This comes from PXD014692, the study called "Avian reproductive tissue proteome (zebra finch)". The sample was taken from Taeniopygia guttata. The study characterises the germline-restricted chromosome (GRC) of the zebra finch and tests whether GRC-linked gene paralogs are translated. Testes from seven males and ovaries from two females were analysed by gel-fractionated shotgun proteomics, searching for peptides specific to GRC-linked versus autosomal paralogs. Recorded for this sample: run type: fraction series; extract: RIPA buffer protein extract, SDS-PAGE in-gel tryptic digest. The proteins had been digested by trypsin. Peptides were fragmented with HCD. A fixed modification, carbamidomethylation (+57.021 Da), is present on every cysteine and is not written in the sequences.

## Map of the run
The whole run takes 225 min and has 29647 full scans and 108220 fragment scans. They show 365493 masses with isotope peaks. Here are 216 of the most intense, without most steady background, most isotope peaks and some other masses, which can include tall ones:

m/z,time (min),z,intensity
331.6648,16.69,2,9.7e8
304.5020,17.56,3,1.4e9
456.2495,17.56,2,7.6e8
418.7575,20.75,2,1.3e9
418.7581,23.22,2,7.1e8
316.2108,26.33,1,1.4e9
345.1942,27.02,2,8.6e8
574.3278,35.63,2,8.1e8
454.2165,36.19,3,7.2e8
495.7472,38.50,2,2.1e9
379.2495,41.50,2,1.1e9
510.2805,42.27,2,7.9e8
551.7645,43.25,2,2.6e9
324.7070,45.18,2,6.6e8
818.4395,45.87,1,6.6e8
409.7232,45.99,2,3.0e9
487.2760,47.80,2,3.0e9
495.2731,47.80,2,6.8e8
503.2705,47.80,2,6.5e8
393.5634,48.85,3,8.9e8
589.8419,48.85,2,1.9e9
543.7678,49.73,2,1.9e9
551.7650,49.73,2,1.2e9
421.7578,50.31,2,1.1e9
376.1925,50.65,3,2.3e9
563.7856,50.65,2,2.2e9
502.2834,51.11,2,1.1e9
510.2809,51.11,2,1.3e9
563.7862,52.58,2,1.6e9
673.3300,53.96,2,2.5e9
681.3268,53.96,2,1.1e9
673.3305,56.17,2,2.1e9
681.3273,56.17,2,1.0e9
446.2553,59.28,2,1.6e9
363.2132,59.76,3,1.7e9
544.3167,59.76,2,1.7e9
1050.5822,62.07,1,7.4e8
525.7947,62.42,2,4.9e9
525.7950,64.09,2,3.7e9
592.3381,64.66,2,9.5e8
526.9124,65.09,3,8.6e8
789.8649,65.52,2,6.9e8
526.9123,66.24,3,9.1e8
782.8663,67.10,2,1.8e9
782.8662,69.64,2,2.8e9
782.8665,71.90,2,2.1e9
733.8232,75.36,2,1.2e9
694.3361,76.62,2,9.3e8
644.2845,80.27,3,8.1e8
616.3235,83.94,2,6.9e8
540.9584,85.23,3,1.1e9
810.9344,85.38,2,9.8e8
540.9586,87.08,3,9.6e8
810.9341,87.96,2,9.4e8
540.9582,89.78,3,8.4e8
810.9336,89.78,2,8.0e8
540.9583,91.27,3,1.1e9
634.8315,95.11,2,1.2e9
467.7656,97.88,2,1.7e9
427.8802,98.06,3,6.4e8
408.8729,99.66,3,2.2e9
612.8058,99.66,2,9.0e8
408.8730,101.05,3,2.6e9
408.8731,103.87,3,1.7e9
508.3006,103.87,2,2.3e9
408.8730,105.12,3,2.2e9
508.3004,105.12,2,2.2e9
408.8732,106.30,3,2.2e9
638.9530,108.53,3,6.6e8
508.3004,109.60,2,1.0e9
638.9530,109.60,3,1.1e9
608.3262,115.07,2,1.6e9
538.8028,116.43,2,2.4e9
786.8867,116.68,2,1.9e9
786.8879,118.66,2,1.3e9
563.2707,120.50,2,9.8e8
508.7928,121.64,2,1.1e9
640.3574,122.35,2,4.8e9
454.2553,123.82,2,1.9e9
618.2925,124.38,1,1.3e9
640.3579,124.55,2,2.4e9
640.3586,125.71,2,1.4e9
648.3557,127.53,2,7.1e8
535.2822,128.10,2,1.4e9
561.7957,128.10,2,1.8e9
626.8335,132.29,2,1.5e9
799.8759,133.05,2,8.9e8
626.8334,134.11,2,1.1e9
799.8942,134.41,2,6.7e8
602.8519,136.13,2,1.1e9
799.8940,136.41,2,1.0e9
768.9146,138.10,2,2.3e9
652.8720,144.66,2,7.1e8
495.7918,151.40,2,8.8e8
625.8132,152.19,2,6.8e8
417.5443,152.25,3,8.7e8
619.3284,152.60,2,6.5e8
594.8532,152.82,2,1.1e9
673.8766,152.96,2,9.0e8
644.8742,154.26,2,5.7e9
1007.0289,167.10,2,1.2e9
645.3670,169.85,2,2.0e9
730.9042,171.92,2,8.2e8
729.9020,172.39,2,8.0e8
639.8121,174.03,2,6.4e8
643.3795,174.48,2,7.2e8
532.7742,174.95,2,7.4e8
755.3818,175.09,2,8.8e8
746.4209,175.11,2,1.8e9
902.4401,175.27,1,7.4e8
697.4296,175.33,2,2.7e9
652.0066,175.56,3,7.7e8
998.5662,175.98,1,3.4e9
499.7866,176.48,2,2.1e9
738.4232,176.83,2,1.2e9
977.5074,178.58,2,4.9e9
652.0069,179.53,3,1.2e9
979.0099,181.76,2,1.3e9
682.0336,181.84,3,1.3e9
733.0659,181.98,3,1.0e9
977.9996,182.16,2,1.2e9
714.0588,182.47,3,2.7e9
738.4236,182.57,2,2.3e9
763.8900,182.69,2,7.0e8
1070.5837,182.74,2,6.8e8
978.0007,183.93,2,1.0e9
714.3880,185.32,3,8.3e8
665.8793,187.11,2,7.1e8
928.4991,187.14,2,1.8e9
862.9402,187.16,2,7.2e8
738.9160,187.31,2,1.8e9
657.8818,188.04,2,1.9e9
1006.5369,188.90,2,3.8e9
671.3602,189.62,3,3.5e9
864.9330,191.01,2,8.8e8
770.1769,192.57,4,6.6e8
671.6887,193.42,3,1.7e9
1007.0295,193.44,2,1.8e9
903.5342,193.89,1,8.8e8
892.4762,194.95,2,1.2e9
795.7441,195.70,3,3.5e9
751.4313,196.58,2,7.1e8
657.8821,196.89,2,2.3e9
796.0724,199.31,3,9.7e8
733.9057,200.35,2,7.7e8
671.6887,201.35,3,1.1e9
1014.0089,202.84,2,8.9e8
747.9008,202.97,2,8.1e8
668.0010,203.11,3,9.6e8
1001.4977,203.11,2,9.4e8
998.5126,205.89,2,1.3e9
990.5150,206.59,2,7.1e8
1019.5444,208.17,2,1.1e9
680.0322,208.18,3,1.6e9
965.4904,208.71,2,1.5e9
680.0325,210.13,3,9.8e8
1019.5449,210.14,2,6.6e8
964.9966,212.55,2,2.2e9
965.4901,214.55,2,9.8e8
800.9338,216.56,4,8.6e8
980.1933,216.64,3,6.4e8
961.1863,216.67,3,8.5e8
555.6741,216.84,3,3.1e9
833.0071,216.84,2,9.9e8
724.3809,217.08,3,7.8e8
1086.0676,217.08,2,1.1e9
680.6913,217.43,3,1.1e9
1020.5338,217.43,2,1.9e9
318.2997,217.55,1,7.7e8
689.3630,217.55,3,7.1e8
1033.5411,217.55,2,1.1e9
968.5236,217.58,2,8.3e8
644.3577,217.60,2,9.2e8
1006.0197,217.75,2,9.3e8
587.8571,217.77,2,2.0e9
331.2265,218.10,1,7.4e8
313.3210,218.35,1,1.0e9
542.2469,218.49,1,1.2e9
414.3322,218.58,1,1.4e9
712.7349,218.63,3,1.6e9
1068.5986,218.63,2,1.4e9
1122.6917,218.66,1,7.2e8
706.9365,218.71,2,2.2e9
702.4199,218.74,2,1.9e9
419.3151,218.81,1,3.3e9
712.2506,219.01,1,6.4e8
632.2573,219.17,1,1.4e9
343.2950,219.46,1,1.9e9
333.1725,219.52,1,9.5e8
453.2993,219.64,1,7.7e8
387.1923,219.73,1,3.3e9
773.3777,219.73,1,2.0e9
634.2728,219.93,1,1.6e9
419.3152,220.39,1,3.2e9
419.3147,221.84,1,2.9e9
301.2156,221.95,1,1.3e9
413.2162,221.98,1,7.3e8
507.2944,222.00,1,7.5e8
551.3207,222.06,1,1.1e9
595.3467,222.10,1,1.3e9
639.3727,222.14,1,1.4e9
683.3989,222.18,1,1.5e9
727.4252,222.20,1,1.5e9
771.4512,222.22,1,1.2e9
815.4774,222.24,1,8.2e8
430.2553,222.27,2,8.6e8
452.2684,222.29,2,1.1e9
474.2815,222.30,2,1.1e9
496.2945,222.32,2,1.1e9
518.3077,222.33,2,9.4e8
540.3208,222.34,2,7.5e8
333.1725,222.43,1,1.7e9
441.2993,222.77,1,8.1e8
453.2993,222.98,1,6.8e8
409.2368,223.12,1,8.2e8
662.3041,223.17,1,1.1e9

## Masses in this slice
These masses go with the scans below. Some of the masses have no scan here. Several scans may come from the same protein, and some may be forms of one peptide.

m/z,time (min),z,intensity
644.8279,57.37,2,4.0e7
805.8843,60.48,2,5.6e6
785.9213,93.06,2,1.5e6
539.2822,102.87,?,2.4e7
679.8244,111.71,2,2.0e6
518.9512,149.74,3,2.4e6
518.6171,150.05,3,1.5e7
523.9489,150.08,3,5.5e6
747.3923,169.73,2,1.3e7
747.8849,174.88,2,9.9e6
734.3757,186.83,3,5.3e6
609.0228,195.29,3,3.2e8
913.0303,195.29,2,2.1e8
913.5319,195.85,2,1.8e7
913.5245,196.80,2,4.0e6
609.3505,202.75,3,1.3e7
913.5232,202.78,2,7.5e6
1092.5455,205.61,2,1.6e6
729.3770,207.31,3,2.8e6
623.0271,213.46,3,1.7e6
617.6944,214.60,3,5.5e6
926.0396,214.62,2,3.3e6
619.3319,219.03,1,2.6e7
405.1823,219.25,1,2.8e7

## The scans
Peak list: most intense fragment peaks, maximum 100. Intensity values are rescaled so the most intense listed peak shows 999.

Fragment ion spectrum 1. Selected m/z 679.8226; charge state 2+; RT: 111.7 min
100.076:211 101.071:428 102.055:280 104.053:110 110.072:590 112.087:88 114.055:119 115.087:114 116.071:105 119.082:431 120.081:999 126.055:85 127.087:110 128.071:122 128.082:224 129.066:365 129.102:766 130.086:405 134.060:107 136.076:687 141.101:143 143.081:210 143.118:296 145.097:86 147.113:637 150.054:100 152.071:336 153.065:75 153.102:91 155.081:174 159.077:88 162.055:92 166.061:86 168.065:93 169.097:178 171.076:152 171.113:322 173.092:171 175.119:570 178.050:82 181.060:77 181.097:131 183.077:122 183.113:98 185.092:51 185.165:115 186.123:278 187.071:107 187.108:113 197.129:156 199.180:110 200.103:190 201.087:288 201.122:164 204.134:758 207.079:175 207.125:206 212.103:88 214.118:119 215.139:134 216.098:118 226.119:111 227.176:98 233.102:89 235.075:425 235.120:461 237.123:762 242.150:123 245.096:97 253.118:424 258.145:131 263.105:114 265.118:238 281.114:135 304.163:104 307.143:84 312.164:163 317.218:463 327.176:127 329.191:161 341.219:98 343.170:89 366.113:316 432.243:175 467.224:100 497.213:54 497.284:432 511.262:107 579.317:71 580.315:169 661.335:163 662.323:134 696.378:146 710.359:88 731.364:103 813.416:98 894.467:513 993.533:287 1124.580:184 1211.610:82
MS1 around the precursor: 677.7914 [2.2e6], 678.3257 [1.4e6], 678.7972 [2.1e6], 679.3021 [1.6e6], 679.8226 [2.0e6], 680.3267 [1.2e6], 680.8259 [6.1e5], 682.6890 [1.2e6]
Sequences that fit:
1. M(+15.99)SMVSNLLYER (99%)
Protein: Proteasome subunit beta (PSMB3, A0A674H926)
Peak assignments:
E immonium	102.055
M immonium	104.053
R-NH3 immonium	112.087
Y immonium	136.076
b(2)-CH4SO	171.076
y(1)	175.119
a(2)	207.079
b(2)	235.075
y(2)	304.163
b(3)	366.113
y(3)	467.224
y(4)	580.315
y(7)	894.467
y(8)	993.533
y(9)	1124.580
y(10)	1211.610

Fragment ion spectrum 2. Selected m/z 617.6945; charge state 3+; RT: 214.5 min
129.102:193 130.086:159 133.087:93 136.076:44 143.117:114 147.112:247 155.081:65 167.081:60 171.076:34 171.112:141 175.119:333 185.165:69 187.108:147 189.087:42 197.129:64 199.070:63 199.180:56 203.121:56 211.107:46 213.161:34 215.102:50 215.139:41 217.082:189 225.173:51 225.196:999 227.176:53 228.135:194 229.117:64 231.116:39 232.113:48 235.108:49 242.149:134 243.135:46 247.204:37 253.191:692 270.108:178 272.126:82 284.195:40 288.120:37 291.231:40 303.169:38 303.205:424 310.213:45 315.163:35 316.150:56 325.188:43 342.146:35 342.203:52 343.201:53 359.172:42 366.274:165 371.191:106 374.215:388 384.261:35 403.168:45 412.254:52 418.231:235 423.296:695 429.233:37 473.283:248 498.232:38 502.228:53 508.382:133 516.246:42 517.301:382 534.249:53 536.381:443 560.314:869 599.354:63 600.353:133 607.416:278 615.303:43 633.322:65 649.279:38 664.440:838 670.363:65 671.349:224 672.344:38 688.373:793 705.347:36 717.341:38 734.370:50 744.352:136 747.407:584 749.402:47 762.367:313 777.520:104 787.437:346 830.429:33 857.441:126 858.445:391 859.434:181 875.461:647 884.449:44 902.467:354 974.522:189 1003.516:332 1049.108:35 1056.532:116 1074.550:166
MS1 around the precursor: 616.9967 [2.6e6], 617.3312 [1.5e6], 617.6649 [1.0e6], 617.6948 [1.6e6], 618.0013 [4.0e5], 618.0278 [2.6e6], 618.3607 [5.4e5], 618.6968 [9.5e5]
Sequences that fit:
1. (+26.02)-LLLGLAGLATDVQSVAQR (90%)
Protein: Proteasome subunit beta (PSMB3, A0A674H926)
Peak assignments:
int(LG-CO)	143.117
int(LG)	171.112
y(1)	175.119
int(SV)	187.108
int(TD-CO)	189.087
int(TD-H2O)	199.070
int(LL-CO)	199.180
int(DV)	215.102
int(TD)	217.082
a(2)	225.196
int(LL)	227.176
int(VQ)	228.135
int(GLA)	242.149
b(2)	253.191
int(ATD-H2O)	270.108
int(LLG)	284.195
int(ATD)	288.120
int(TDV)	316.150
b(3)	366.274
y(3)	374.215
b(4)	423.296
y(4)	473.283
a(5)	508.382
b(5)	536.381
y(5)	560.314
b(6)	607.416
b(7)	664.440
y(6)-H2O	670.363
y(6)-NH3	671.349
y(6)	688.373
b(8)	777.520
y(7)	787.437
y(8)-H2O	884.449
y(8)	902.467
y(9)	1003.516
y(10)-H2O	1056.532
y(10)	1074.550

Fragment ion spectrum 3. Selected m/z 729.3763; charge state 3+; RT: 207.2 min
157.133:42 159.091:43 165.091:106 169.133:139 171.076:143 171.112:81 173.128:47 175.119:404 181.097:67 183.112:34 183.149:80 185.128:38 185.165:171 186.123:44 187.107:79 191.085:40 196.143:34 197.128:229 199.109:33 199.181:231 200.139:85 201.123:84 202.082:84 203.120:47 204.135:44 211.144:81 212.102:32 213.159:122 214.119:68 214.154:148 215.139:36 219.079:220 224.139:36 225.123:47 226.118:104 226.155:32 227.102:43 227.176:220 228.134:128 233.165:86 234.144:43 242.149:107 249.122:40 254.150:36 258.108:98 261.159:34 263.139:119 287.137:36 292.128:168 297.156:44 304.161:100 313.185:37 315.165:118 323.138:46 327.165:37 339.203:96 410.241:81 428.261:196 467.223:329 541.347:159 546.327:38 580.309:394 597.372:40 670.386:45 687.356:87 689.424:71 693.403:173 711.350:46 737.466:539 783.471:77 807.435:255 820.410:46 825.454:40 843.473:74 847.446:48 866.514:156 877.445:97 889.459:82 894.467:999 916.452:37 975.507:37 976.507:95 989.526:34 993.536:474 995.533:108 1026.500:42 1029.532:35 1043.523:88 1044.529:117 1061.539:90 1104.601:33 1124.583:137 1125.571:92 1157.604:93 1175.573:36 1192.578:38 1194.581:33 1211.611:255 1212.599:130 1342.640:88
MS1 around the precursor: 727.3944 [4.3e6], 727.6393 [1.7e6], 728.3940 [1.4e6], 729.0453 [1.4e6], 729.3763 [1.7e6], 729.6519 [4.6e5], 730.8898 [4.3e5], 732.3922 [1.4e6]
Sequences that fit:
1. QIKPQTFMSMVSNLLYER at M+1 (99%)
Protein: Proteasome subunit beta (PSMB3, A0A674H926)
Peak assignments:
y(1)	175.119
int(VS)	187.107
int(MS-CO)	191.085
int(LL-CO)	199.181
int(NL-CO)	200.139
int(SN)	202.082
a(2)	214.154
int(MS)	219.079
b(2)-H2O	224.139
b(2)-NH3	225.123
int(PQ)	226.118
int(KP)	226.155
int(LL)	227.176
int(NL)	228.134
b(2)	242.149
int(TF)	249.122
y(2)-NH3	287.137
int(SNL-H2O)	297.156
y(2)	304.161
int(SNL)	315.165
int(PQT)	327.165
y(3)	467.223
y(4)	580.309
y(5)	693.403
y(6)	807.435
b(7)-H2O	825.454
b(7)	843.473
y(7)-NH3	877.445
y(7)	894.467
y(8)-NH3	976.507
y(8)	993.536
b(9)-H2O	1043.523
b(9)-NH3	1044.529
b(9)	1061.539
y(9)	1124.583
b(10)-NH3	1175.573
b(10)	1192.578
y(10)-NH3	1194.581
y(10)	1211.611
y(11)	1342.640

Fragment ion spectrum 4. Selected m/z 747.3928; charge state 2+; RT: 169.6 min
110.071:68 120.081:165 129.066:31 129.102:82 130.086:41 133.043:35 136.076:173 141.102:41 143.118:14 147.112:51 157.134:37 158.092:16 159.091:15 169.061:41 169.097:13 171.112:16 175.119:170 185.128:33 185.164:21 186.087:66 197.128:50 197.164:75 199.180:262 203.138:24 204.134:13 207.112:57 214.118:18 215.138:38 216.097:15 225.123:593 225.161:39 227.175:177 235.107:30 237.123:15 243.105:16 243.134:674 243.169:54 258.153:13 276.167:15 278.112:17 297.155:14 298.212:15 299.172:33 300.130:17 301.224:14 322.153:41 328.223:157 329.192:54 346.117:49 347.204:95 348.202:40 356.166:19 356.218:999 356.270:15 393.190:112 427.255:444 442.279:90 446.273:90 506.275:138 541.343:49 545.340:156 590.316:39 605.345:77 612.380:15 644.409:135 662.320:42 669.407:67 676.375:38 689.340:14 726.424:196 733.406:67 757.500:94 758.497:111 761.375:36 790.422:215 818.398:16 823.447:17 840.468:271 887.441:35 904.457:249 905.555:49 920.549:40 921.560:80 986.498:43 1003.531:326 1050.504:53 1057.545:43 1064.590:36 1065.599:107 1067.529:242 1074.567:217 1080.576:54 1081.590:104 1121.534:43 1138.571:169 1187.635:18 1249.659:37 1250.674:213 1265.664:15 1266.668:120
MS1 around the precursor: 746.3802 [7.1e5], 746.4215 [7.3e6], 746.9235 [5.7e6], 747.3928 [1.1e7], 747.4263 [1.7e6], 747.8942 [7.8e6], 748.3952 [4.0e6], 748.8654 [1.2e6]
Sequences that fit:
1. (+42.01)-SILAYNGGAVLAM(+15.99)R (99%)
Protein: Proteasome subunit beta (PSMB3, A0A674H926)
Peak assignments:
int(GA)	129.066
Y immonium	136.076
int(AV-CO)	143.118
int(LA-CO)	157.134
y(1)-NH3	158.092
int(AV)	171.112
y(1)	175.119
int(LA)	185.128
int(GGA)	186.087
int(IL-CO)	199.180
int(AY-CO)	207.112
a(2)	215.138
b(2)-H2O	225.123
int(IL)	227.175
int(AY)	235.107
b(2)	243.134
int(YN)	278.112
int(ILA)	298.212
int(NGGA)	300.130
y(2)	322.153
a(3)	328.223
y(3)-CH4SO	329.192
b(3)	356.218
y(3)	393.190
b(4)	427.255
y(4)-CH4SO	442.279
y(4)	506.275
y(5)-CH4SO	541.343
b(5)	590.316
y(5)	605.345
y(6)-CH4SO	612.380
y(7)-CH4SO	669.407
y(6)	676.375
y(8)-CH4SO	726.424
y(7)	733.406
b(7)	761.375
y(8)	790.422
b(8)	818.398
y(9)-CH4SO	840.468
y(9)-NH3	887.441
y(9)	904.457
y(10)-CH4SO	1003.531
y(10)-NH3	1050.504
y(10)	1067.529
y(11)-CH4SO	1074.567
y(11)-NH3	1121.534
y(11)	1138.571

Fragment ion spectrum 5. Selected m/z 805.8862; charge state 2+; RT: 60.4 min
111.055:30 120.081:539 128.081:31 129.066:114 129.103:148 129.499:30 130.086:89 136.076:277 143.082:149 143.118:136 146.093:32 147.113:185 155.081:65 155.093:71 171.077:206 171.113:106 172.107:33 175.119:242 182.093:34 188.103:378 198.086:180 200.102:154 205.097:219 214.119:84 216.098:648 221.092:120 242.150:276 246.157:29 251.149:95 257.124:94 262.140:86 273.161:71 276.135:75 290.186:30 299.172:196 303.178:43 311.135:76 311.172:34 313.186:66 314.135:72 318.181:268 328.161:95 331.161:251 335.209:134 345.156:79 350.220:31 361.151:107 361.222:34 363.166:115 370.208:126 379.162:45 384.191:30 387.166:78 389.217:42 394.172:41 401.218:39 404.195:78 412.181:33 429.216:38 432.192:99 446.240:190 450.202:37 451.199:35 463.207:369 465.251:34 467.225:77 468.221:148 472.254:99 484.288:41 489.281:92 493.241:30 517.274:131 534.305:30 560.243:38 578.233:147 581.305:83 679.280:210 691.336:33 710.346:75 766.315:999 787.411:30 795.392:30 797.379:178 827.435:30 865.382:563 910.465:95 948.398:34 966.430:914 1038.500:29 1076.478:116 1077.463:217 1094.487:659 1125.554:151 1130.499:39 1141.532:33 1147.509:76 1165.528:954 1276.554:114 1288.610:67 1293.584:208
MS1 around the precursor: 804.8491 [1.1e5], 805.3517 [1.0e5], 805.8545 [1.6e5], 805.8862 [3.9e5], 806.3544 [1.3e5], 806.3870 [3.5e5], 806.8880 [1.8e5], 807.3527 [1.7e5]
Sequences that fit:
1. FGIQAQTVSTDCQR (99%)
Protein: Proteasome subunit beta (PSMB3, A0A674H926)
Peak assignments:
F immonium	120.081
int(GI-CO)	143.118
int(GI)	171.113
int(QA-CO)	172.107
y(1)	175.119
int(QA)	200.102
b(2)	205.097
int(IQ)	242.150
a(3)	290.186
int(GIQ)	299.172
y(2)	303.178
int(IQA)	313.186
b(3)	318.181
int(QAQ)	328.161
int(GIQA)	370.208
b(4)-NH3	429.216
b(4)	446.240
y(3)	463.207
a(5)	489.281
b(5)	517.274
y(4)	578.233
y(5)	679.280
y(6)	766.315
b(8)-H2O	827.435
y(7)	865.382
y(8)	966.430
y(9)-H2O	1076.478
y(9)-NH3	1077.463
y(9)	1094.487
y(10)-H2O	1147.509
y(10)	1165.528
y(11)-NH3	1276.554
y(11)	1293.584

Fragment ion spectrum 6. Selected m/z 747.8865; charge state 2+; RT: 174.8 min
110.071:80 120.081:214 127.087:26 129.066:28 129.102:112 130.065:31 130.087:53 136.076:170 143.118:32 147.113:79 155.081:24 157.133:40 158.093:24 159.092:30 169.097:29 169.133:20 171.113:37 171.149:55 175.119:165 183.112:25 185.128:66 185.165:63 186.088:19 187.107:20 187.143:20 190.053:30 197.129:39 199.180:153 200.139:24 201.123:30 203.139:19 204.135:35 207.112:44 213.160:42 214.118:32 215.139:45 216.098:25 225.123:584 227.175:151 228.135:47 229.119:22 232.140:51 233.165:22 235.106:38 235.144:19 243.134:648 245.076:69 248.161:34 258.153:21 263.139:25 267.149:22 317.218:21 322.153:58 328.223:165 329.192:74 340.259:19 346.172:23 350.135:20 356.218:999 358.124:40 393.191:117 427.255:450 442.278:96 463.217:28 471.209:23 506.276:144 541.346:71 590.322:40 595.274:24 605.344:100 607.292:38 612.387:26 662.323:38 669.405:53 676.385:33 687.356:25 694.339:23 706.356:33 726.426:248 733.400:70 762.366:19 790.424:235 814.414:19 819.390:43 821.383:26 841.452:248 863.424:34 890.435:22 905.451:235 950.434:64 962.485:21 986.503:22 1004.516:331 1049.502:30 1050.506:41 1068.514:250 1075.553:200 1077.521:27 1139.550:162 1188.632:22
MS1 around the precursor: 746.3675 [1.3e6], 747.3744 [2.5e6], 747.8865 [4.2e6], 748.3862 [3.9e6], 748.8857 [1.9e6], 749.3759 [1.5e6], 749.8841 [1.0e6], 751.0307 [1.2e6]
Sequences that fit: no reliable match

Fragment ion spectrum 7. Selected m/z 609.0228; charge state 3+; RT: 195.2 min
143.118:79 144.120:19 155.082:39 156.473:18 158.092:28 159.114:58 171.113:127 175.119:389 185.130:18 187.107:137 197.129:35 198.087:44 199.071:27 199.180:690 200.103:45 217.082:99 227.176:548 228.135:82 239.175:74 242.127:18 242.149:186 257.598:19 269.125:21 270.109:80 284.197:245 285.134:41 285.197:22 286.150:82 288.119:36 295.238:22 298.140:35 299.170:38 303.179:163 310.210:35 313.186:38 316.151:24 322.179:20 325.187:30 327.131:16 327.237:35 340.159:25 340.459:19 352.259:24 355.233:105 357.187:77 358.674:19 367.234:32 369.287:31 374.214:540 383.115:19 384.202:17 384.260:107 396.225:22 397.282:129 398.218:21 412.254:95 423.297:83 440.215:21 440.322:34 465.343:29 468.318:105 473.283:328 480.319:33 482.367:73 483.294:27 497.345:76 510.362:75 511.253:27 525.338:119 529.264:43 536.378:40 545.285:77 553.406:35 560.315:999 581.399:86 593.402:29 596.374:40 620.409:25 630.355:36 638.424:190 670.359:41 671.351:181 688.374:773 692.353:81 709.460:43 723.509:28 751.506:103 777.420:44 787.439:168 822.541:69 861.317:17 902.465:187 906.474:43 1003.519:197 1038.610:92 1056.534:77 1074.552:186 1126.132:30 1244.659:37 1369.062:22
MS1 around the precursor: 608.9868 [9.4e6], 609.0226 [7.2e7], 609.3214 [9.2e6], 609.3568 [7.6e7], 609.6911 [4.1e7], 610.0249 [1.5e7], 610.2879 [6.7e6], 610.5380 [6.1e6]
Against scan 2, this peptide measures about 26.02 Da lighter. The peaks in common include scan 2's y(3), y(4), y(5), y(6), y(7), y(8), y(9) and y(10). Moved by the same mass: that scan's b(2) to 227.176, b(4) to 397.282, b(5) to 510.362, b(6) to 581.399, b(7) to 638.424.
Sequences that fit:
1. LLLGLAGLATDVQSVAQR (99%)
Protein: Proteasome subunit beta (PSMB3, A0A674H926)
Peak assignments:
int(LG-CO)	143.118
int(LG-CO) iso1	144.120
y(1)-NH3	158.092
int(SV-CO)	159.114
int(LG)	171.113
y(1)	175.119
int(LA)	185.130
int(SV)	187.107
int(TD-H2O)	199.071
a(2)	199.180
int(AQ)	200.103
int(TD)	217.082
b(2)	227.176
int(VQ)	228.135
int(GLA)	242.149
int(ATD-H2O)	270.109
int(LLG)	284.197
y(2)-NH3	286.150
int(ATD)	288.119
int(TDV-H2O)	298.140
int(VAQ)	299.170
y(2)	303.179
int(AGLA)	313.186
int(TDV)	316.151
int(LGLA)	355.233
y(3)-NH3	357.187
a(4)	369.287
y(3)	374.214
b(4)	397.282
y(4)	473.283
a(5)	482.367
b(5)	510.362
y(10)-NH3++	529.264
a(6)	553.406
y(5)	560.315
b(6)	581.399
b(7)-H2O	620.409
b(7)	638.424
y(6)-H2O	670.359
y(6)-NH3	671.351
y(6)	688.374
a(8)	723.509
b(8)	751.506
y(7)	787.439
b(9)	822.541
y(8)	902.465
y(9)	1003.519
b(11)	1038.610
y(10)-H2O	1056.534
y(10)	1074.552
y(12)	1244.659

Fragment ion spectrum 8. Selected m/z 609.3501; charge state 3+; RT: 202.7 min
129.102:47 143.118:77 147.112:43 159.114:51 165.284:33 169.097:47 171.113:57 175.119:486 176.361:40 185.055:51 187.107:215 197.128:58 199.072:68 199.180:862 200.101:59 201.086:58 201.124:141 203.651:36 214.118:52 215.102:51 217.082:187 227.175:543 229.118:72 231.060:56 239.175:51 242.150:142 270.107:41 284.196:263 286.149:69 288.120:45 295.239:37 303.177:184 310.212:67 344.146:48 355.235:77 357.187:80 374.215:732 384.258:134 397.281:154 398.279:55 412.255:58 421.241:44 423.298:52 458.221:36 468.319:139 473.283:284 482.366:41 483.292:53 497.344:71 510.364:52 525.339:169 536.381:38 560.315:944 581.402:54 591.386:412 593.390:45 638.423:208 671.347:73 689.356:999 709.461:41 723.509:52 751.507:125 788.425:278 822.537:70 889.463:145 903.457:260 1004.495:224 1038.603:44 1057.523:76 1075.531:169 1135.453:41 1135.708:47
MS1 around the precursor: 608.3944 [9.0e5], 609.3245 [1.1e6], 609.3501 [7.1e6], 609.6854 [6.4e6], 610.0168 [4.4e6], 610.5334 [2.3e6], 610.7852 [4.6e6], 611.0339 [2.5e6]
Against scan 7, this peptide measures about 0.98 Da heavier. Recurring here: scan 7's b(7), b(8), b(9), y(1), y(2), y(3), y(4) and y(5). Shifted by that mass: scan 7's y(6) to 689.356, y(7) to 788.425, y(8) to 903.457, y(9) to 1004.495, y(10) to 1075.531.
Sequences that fit:
1. LLLGLAGLATDVQ(+0.98)SVAQR (99%)
Protein: Proteasome subunit beta (PSMB3, A0A674H926)
Peak assignments:
int(LG-CO)	143.118
int(SV-CO)	159.114
int(SV-H2O)	169.097
int(LG)	171.113
y(1)	175.119
int(SV)	187.107
int(TD-H2O)	199.072
a(2)	199.180
int(AQ)	200.101
int(VQ(+0.98)-CO)	201.124
int(DV)	215.102
int(TD)	217.082
b(2)	227.175
int(VQ(+0.98))	229.118
int(GLA)	242.150
int(ATD-H2O)	270.107
int(LLG)	284.196
y(2)-NH3	286.149
int(ATD)	288.120
y(2)	303.177
int(DVQ(+0.98))	344.146
int(LGLA)	355.235
y(3)-NH3	357.187
y(3)	374.215
b(4)	397.281
y(4)	473.283
a(5)	482.366
b(5)	510.364
y(5)	560.315
b(6)	581.402
b(7)	638.423
y(6)-H2O	671.347
y(6)	689.356
a(8)	723.509
b(8)	751.507
y(7)	788.425
b(9)	822.537
y(8)	903.457
y(9)	1004.495
y(10)-H2O	1057.523
y(10)	1075.531

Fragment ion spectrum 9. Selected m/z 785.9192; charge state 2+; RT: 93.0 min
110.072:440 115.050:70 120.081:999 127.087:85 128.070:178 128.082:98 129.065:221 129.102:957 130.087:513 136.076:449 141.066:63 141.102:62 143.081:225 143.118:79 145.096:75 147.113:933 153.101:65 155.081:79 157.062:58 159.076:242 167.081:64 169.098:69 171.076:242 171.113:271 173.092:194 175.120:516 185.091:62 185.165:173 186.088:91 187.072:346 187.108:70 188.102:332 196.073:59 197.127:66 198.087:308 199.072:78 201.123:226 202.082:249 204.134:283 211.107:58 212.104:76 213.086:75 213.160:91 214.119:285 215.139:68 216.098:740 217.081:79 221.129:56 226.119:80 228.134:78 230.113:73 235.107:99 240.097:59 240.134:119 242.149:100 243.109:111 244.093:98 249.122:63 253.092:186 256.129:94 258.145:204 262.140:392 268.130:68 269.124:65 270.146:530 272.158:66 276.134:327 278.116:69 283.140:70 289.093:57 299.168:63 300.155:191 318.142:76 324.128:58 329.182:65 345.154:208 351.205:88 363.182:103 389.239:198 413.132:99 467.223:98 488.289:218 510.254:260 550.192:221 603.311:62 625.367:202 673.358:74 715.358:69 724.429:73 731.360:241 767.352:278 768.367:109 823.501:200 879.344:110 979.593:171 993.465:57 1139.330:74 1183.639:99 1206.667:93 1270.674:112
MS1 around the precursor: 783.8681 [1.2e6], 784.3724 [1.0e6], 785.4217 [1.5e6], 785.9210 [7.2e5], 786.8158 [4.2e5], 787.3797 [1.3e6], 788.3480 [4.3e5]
Sequences that fit:
1. DAISGM(+15.99)GVVVHVIEK at M+1 (99%)
Protein: Proteasome subunit beta (PSMB3, A0A674H926)
Peak assignments:
H immonium	110.072
y(1)-H2O	129.102
y(1)-NH3	130.087
y(1)	147.113
a(2)	159.076
b(2)	187.072
y(2)-H2O	258.145
a(3)	272.158
b(3)	300.155
int(AISG)	329.182
y(3)	389.239
y(5)	625.367
y(6)	724.429
y(7)	823.501
y(9)	979.593
y(11)	1183.639
y(12)	1270.674

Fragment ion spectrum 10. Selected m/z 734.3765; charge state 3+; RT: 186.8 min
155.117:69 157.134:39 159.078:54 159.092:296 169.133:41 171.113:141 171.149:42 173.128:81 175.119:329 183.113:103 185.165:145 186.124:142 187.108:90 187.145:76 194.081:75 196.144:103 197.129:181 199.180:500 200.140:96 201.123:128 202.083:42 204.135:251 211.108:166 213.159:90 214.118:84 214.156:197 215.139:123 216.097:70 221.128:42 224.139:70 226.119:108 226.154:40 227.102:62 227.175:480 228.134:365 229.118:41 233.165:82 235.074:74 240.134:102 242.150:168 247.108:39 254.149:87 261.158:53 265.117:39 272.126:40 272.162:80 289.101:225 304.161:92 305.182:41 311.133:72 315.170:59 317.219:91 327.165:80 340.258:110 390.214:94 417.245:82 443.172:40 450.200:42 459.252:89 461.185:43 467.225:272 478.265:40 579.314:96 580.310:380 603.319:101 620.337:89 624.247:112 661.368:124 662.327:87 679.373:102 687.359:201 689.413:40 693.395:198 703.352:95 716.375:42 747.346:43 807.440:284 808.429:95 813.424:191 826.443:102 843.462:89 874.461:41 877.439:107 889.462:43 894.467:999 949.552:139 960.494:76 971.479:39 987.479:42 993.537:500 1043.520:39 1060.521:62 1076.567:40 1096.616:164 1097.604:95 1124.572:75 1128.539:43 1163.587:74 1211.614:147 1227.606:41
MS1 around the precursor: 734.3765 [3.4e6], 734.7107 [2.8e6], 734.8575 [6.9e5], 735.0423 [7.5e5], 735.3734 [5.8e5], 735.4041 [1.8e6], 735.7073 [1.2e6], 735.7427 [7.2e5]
Relative to scan 1, the neutral mass is about 842.48 Da heavier. Shared peaks include that scan's y(1), y(2), y(3), y(4), y(7), y(8), y(9) and y(10).
Sequences that fit:
1. QIKPQTFM(+15.99)SMVSNLLYER (95%)
Protein: Proteasome subunit beta (PSMB3, A0A674H926)
Peak assignments:
y(1)	175.119
a(2)	214.156
b(2)-H2O	224.139
b(2)	242.150
y(2)	304.161
int(PQT)	327.165
y(3)-NH3	450.200
y(3)	467.225
y(4)	580.310
b(6)-NH3	679.373
y(5)	693.395
y(6)	807.440
b(7)-NH3	826.443
y(7)-NH3	877.439
y(7)	894.467
y(16)-H2O++	971.479
y(8)	993.537
b(9)-NH3	1060.521
y(9)	1124.572
y(10)	1211.614

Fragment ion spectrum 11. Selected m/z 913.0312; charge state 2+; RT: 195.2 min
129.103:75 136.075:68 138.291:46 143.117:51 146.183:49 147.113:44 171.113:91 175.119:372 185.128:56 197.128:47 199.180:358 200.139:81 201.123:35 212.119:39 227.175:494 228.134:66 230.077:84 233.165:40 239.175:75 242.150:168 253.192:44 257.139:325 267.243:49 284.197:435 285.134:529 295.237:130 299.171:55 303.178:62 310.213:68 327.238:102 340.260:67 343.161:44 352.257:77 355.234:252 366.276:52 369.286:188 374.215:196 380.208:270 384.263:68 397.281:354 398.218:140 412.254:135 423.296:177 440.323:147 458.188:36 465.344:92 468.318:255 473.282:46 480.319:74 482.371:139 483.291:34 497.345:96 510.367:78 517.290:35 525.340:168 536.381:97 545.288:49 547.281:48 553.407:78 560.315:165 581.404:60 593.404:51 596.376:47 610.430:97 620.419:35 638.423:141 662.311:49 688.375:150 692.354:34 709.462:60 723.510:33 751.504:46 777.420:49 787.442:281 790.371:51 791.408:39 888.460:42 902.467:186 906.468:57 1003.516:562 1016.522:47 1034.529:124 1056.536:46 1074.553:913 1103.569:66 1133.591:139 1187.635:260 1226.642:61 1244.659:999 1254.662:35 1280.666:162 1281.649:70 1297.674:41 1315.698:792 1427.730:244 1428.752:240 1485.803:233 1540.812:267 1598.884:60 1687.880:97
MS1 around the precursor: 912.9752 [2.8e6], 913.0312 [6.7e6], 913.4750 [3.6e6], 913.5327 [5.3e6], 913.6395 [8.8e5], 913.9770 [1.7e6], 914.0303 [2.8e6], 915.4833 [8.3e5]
Same neutral mass as scan 7, in a different charge state and at about the same time. Shared peaks include scan 7's y(4), y(5), y(6), y(7), y(8), y(9), y(10) and y(12).
Sequences that fit:
1. LLLGLAGLATDVQSVAQR (99%)
Protein: Proteasome subunit beta (PSMB3, A0A674H926)
Peak assignments:
int(LG-CO)	143.117
int(LG)	171.113
y(1)	175.119
int(LA)	185.128
a(2)	199.180
int(VQ-CO)	200.139
b(2)	227.175
int(VQ)	228.134
int(GLA)	242.150
int(LLG)	284.197
int(VAQ)	299.171
y(2)	303.178
b(3)	340.260
int(DVQ)	343.161
int(LGLA)	355.234
a(4)	369.286
y(3)	374.215
b(4)	397.281
y(4)	473.282
a(5)	482.371
b(5)	510.367
a(6)	553.407
y(5)	560.315
b(6)	581.404
a(7)	610.430
b(7)-H2O	620.419
b(7)	638.423
y(6)	688.375
a(8)	723.510
b(8)	751.504
y(7)	787.442
y(8)	902.467
y(9)	1003.516
y(10)-H2O	1056.536
y(10)	1074.553
y(11)	1187.635
y(12)-H2O	1226.642
y(12)	1244.659
y(13)-H2O	1297.674
y(13)	1315.698
y(15)	1485.803
y(16)	1598.884

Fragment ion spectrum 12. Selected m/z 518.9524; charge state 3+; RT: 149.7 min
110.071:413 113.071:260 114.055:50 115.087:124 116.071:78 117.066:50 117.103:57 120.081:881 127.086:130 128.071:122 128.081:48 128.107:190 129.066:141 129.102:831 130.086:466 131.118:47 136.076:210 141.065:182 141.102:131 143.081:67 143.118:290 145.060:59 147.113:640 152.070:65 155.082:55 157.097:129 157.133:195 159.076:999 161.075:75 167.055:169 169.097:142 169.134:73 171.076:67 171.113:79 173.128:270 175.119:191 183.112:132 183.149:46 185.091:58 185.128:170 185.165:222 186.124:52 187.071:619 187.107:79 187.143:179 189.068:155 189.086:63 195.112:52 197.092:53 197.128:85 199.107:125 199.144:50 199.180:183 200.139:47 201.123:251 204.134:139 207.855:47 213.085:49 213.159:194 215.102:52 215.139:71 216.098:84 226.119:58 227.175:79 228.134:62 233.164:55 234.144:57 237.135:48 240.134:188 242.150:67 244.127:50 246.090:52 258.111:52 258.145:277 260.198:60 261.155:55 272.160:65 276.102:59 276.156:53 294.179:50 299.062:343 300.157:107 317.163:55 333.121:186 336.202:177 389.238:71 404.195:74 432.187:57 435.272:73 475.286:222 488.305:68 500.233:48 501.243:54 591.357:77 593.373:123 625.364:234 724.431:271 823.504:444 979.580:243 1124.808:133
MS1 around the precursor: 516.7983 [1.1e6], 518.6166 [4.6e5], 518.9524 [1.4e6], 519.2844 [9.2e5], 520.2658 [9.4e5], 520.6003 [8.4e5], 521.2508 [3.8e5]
Sequences that fit:
1. DAISGMGVVVHVIEK at M+1 (99%)
Protein: Proteasome subunit beta (PSMB3, A0A674H926)
Peak assignments:
H immonium	110.071
y(1)-H2O	129.102
y(1)-NH3	130.086
y(1)	147.113
a(2)	159.076
b(2)	187.071
int(GMG)	246.090
y(2)-H2O	258.145
a(3)	272.160
int(SGM)	276.102
y(2)	276.156
b(3)	300.157
int(SGMG)	333.121
int(VVH)	336.202
y(3)	389.238
int(VVVH)	435.272
y(4)	488.305
y(5)	625.364
y(6)	724.431
y(7)	823.504
y(9)	979.580

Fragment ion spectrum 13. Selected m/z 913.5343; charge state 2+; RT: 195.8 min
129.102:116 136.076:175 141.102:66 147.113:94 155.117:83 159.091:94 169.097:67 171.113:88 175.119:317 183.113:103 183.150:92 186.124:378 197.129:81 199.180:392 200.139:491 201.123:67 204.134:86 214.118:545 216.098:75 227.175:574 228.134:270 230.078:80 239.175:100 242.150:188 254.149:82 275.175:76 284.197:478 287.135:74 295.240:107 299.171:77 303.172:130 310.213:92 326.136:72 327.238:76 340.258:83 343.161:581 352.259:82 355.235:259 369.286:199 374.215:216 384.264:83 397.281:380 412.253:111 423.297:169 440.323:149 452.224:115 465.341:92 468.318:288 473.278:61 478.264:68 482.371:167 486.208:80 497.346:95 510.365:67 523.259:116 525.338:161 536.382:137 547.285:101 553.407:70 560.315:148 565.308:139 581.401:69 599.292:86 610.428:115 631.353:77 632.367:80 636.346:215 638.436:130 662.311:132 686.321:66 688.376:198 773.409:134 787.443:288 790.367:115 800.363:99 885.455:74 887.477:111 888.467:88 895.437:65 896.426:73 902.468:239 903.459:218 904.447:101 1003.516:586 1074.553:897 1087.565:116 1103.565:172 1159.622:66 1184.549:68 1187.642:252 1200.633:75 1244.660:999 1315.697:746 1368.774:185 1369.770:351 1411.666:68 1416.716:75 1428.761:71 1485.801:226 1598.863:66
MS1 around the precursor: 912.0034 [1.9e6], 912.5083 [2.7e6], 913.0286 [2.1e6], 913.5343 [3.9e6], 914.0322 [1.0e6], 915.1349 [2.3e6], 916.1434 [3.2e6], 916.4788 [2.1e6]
Sequences that fit:
1. LLLGLAGLATDVQSVAQR at M+1 (99%)
Protein: Proteasome subunit beta (PSMB3, A0A674H926)
Peak assignments:
int(LG)	171.113
y(1)	175.119
a(2)	199.180
int(VQ-CO)	200.139
int(QS)	216.098
b(2)	227.175
int(VQ)	228.134
int(GLA)	242.150
int(LLG)	284.197
int(VAQ)	299.171
b(3)	340.258
int(DVQ)	343.161
int(LGLA)	355.235
a(4)	369.286
y(3)	374.215
b(4)	397.281
y(4)	473.278
a(5)	482.371
b(5)	510.365
a(6)	553.407
y(5)	560.315
b(6)	581.401
y(6)	688.376
y(7)	787.443
y(8)	902.468
y(9)	1003.516
y(10)	1074.553
y(11)	1187.642
y(12)	1244.660
y(13)	1315.697
y(15)	1485.801

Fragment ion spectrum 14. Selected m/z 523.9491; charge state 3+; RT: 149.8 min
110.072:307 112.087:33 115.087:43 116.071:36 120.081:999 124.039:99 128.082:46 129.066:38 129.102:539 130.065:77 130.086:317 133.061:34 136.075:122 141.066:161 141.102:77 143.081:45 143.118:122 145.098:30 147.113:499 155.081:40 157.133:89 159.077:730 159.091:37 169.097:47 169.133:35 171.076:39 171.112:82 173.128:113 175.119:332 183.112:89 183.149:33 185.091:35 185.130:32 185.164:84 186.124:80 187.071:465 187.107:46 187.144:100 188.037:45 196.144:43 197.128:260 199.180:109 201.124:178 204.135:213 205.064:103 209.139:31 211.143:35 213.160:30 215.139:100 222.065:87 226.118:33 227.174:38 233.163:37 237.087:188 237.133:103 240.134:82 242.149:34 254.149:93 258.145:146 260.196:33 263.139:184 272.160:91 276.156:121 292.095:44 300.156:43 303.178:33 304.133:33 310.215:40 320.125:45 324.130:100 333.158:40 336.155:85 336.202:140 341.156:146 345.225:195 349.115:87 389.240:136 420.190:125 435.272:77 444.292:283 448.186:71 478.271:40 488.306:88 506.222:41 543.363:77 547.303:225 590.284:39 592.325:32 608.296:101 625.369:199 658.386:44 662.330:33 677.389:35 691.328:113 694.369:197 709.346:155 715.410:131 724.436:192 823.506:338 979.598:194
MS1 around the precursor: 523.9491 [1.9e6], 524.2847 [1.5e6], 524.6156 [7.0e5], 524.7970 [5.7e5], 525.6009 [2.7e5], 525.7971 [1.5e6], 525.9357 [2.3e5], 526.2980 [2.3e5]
Sequences that fit:
1. DAISGM(+15.99)GVVVHVIEK (99%)
Protein: Proteasome subunit beta (PSMB3, A0A674H926)
Peak assignments:
H immonium	110.072
y(1)-H2O	129.102
y(1)-NH3	130.086
y(1)	147.113
a(2)	159.077
b(2)	187.071
y(2)-H2O	258.145
a(3)	272.160
y(2)	276.156
int(SGM(+15.99))	292.095
b(3)	300.156
int(M(+15.99)GV)	304.133
int(VVH)	336.202
int(SGM(+15.99)G)	349.115
y(3)	389.240
int(VVVH)	435.272
y(4)	488.306
y(11)++	592.325
y(5)	625.369
y(6)	724.436
y(7)	823.506
y(9)	979.598

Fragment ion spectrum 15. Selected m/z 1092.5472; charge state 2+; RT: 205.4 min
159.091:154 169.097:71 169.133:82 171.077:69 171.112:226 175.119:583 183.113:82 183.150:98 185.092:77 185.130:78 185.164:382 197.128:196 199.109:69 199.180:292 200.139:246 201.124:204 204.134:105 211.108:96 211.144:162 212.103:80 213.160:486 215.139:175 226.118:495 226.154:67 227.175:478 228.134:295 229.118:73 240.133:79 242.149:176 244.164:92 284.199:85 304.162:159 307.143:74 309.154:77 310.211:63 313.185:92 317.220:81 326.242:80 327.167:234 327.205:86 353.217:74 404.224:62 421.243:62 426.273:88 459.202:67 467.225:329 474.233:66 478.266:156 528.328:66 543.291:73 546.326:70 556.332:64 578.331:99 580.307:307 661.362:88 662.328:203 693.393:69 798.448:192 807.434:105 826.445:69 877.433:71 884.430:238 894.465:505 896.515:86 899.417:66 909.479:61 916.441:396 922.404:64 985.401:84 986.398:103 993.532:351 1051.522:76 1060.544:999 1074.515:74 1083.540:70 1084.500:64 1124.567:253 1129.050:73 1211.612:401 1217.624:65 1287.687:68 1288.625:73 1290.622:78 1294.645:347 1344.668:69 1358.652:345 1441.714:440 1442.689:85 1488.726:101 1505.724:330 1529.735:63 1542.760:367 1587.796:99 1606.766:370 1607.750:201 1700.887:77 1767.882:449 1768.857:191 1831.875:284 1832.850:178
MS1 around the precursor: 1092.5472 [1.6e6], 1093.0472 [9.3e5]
Against scan 10, the neutral mass is about 17.03 Da lighter. Shared peaks include that scan's y(3), y(4), y(5), y(6), y(7), y(8), y(9) and y(10).
Sequences that fit:
1. (-17.03)-QIKPQTFM(+15.99)SMVSNLLYER (99%)
Protein: Proteasome subunit beta (PSMB3, A0A674H926)
Peak assignments:
y(1)	175.119
a(2)	197.128
y(2)	304.162
int(PQT-H2O)	309.154
int(PQT)	327.167
b(3)	353.217
y(3)	467.225
int(PQTF)	474.233
b(5)	578.331
y(4)	580.307
b(6)-H2O	661.362
y(5)	693.393
a(7)	798.448
y(6)	807.434
b(7)	826.445
y(7)-NH3	877.433
y(7)	894.465
b(8)-CH4SO	909.479
y(15)++	916.441
y(8)	993.532
prec-CH4SO++	1060.544
prec-H2O++	1083.540
y(9)	1124.567
y(10)	1211.612
b(11)	1290.622
y(11)-CH4SO	1294.645
y(11)	1358.652
y(12)-CH4SO	1441.714
y(12)	1505.724
y(13)-CH4SO	1542.760
y(13)	1606.766
y(15)-CH4SO	1767.882
y(15)	1831.875

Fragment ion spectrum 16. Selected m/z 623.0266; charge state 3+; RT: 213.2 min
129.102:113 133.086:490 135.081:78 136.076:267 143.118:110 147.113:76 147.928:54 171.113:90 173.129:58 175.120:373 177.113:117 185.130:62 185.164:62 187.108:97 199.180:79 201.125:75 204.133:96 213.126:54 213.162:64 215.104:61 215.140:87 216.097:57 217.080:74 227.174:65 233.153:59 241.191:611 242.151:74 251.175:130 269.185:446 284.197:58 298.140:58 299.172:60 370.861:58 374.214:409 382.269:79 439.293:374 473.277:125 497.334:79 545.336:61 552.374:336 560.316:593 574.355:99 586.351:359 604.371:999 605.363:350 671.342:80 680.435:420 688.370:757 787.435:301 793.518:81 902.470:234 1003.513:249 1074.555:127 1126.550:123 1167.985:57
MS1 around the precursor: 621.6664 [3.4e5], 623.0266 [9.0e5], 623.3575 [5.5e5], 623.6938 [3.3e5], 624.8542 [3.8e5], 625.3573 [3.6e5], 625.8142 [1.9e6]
Against scan 11, the neutral mass is about 42.01 Da heavier. Shared peaks include that scan's y(3), y(4), y(5), y(6), y(7), y(8), y(9) and y(10). Moved by the same mass: scan 11's b(2) to 269.185, b(3) to 382.269, b(4) to 439.293, b(5) to 552.374, b(7) to 680.435.
Sequences that fit:
1. (+42.01)-LLLGLAGLATDVQSVAQR (85%)
Protein: Proteasome subunit beta (PSMB3, A0A674H926)
Peak assignments:
int(LG-CO)	143.118
int(LG)	171.113
y(1)	175.120
int(LA)	185.130
int(SV)	187.108
int(LL-CO)	199.180
int(DV)	215.104
int(QS)	216.097
int(TD)	217.080
int(LL)	227.174
a(2)	241.191
int(GLA)	242.151
b(2)-H2O	251.175
b(2)	269.185
int(LLG)	284.197
int(VAQ)	299.172
y(3)	374.214
b(3)	382.269
b(4)	439.293
y(4)	473.277
b(5)	552.374
y(5)	560.316
y(6)-NH3	671.342
b(7)	680.435
y(6)	688.370
y(7)	787.435
b(8)	793.518
y(8)	902.470
y(9)	1003.513
y(10)	1074.555

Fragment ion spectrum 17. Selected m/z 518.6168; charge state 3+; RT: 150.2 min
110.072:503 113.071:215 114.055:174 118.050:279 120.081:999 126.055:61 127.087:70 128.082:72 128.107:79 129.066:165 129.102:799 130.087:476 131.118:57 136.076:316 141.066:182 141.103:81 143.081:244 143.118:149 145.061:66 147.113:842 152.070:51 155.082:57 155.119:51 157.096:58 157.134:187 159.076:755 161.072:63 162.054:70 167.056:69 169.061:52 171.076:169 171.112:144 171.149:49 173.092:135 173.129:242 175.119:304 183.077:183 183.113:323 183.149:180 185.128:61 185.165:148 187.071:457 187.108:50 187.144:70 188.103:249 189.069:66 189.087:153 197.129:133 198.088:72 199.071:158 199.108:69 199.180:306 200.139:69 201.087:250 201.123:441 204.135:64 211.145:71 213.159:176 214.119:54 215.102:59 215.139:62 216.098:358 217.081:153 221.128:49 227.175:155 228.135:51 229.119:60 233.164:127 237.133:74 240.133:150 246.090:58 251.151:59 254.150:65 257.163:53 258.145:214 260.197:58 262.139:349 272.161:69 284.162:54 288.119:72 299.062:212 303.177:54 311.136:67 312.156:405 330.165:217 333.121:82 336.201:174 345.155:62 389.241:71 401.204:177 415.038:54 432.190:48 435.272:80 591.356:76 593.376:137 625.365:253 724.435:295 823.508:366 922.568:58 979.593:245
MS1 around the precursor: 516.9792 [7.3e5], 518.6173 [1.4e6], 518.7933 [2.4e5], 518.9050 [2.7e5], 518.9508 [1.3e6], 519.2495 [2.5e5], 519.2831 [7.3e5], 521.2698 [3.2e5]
Against scan 14, the neutral mass is about 16.00 Da lighter. Recurring here: that scan's b(2), y(1), y(3), y(5), y(6), y(7) and y(9).
Sequences that fit:
1. DAISGMGVVVHVIEK (99%)
Protein: Proteasome subunit beta (PSMB3, A0A674H926)
Peak assignments:
H immonium	110.072
y(1)-H2O	129.102
y(1)-NH3	130.087
y(1)	147.113
a(2)	159.076
b(2)-H2O	169.061
b(2)	187.071
int(GMG)	246.090
y(2)-H2O	258.145
a(3)	272.161
int(SGMG)	333.121
int(VVH)	336.201
y(3)	389.241
int(VVVH)	435.272
y(5)	625.365
y(6)	724.435
y(7)	823.508
y(8)	922.568
y(9)	979.593

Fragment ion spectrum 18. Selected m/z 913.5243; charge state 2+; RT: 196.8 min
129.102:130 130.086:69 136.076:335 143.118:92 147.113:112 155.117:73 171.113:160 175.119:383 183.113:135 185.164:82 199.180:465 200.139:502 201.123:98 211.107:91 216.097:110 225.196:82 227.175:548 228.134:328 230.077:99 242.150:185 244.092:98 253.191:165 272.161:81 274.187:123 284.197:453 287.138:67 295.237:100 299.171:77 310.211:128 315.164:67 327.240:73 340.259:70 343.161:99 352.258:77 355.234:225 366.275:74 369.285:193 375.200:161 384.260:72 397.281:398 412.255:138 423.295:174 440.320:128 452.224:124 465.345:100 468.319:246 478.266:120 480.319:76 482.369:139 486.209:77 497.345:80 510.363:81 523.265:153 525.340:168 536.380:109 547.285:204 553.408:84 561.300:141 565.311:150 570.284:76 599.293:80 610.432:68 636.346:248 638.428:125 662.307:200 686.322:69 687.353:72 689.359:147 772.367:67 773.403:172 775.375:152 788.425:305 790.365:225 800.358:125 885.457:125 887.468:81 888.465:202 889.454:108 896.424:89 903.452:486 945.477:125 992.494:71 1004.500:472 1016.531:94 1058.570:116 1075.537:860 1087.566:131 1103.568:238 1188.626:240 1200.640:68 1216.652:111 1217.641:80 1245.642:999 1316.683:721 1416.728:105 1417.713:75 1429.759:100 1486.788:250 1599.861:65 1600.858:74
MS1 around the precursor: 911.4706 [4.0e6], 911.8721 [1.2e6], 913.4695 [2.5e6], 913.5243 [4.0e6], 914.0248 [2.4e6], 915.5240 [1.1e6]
Same neutral mass as scan 8, in a different charge state, but 6 min earlier. A modification may sit on another residue here, which would move the fragments between the two sites. Recurring here: that scan's b(5), b(7), y(1), y(6), y(7), y(8), y(9) and y(10).
Sequences that fit:
1. LLLGLAGLATDVQSVAQ(+0.98)R (98%)
Protein: Proteasome subunit beta (PSMB3, A0A674H926)
Peak assignments:
int(LG-CO)	143.118
int(LG)	171.113
y(1)	175.119
a(2)	199.180
int(VQ-CO)	200.139
int(QS)	216.097
b(2)	227.175
int(VQ)	228.134
int(GLA)	242.150
int(LLG)	284.197
y(2)-NH3	287.138
int(GLAG)	299.171
int(VQS)	315.164
b(3)	340.259
int(DVQ)	343.161
int(LGLA)	355.234
a(4)	369.285
y(3)	375.200
b(4)	397.281
a(5)	482.369
b(5)	510.363
y(5)	561.300
a(7)	610.432
b(7)	638.428
y(6)	689.359
y(7)	788.425
y(8)	903.452
y(9)	1004.500
y(10)	1075.537
y(11)	1188.626
y(12)	1245.642
y(13)	1316.683
y(14)	1429.759
y(15)	1486.788
y(16)	1599.861
y(16) iso1	1600.858

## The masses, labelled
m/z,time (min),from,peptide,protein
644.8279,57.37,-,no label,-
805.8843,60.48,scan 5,FGIQAQTVSTDCQR,PSMB3
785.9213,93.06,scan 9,DAISGM(+15.99)GVVVHVIEK at M+1,PSMB3
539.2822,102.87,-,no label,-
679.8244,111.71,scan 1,M(+15.99)SMVSNLLYER,PSMB3
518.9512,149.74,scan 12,DAISGMGVVVHVIEK at M+1,PSMB3
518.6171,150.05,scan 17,DAISGMGVVVHVIEK,PSMB3
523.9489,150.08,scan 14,DAISGM(+15.99)GVVVHVIEK,PSMB3
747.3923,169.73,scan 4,(+42.01)-SILAYNGGAVLAM(+15.99)R,PSMB3
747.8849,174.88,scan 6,no label,-
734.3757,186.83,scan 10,QIKPQTFM(+15.99)SMVSNLLYER,PSMB3
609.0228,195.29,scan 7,LLLGLAGLATDVQSVAQR,PSMB3
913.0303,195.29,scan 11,LLLGLAGLATDVQSVAQR,PSMB3
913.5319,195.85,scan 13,LLLGLAGLATDVQSVAQR at M+1,PSMB3
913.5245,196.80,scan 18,LLLGLAGLATDVQSVAQ(+0.98)R,PSMB3
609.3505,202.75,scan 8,LLLGLAGLATDVQ(+0.98)SVAQR,PSMB3
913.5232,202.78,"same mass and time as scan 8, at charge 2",LLLGLAGLATDVQ(+0.98)SVAQR,PSMB3
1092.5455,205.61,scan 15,(-17.03)-QIKPQTFM(+15.99)SMVSNLLYER,PSMB3
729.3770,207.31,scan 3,QIKPQTFMSMVSNLLYER at M+1,PSMB3
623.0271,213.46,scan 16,(+42.01)-LLLGLAGLATDVQSVAQR,PSMB3
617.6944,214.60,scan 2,(+26.02)-LLLGLAGLATDVQSVAQR,PSMB3
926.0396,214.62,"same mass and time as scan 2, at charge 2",(+26.02)-LLLGLAGLATDVQSVAQR,PSMB3
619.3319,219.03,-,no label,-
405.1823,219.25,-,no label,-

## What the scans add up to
- Scans 1, 2, 3, 4, 5, 7, 8, 9, 10, 11, 12, 13, 14, 15, 16, 17 and 18: 6 peptides of Proteasome subunit beta (PSMB3, A0A674H926). These scans cover residues 35-48, 61-74, 82-99, 114-131 and 211-225 of its 238 residues.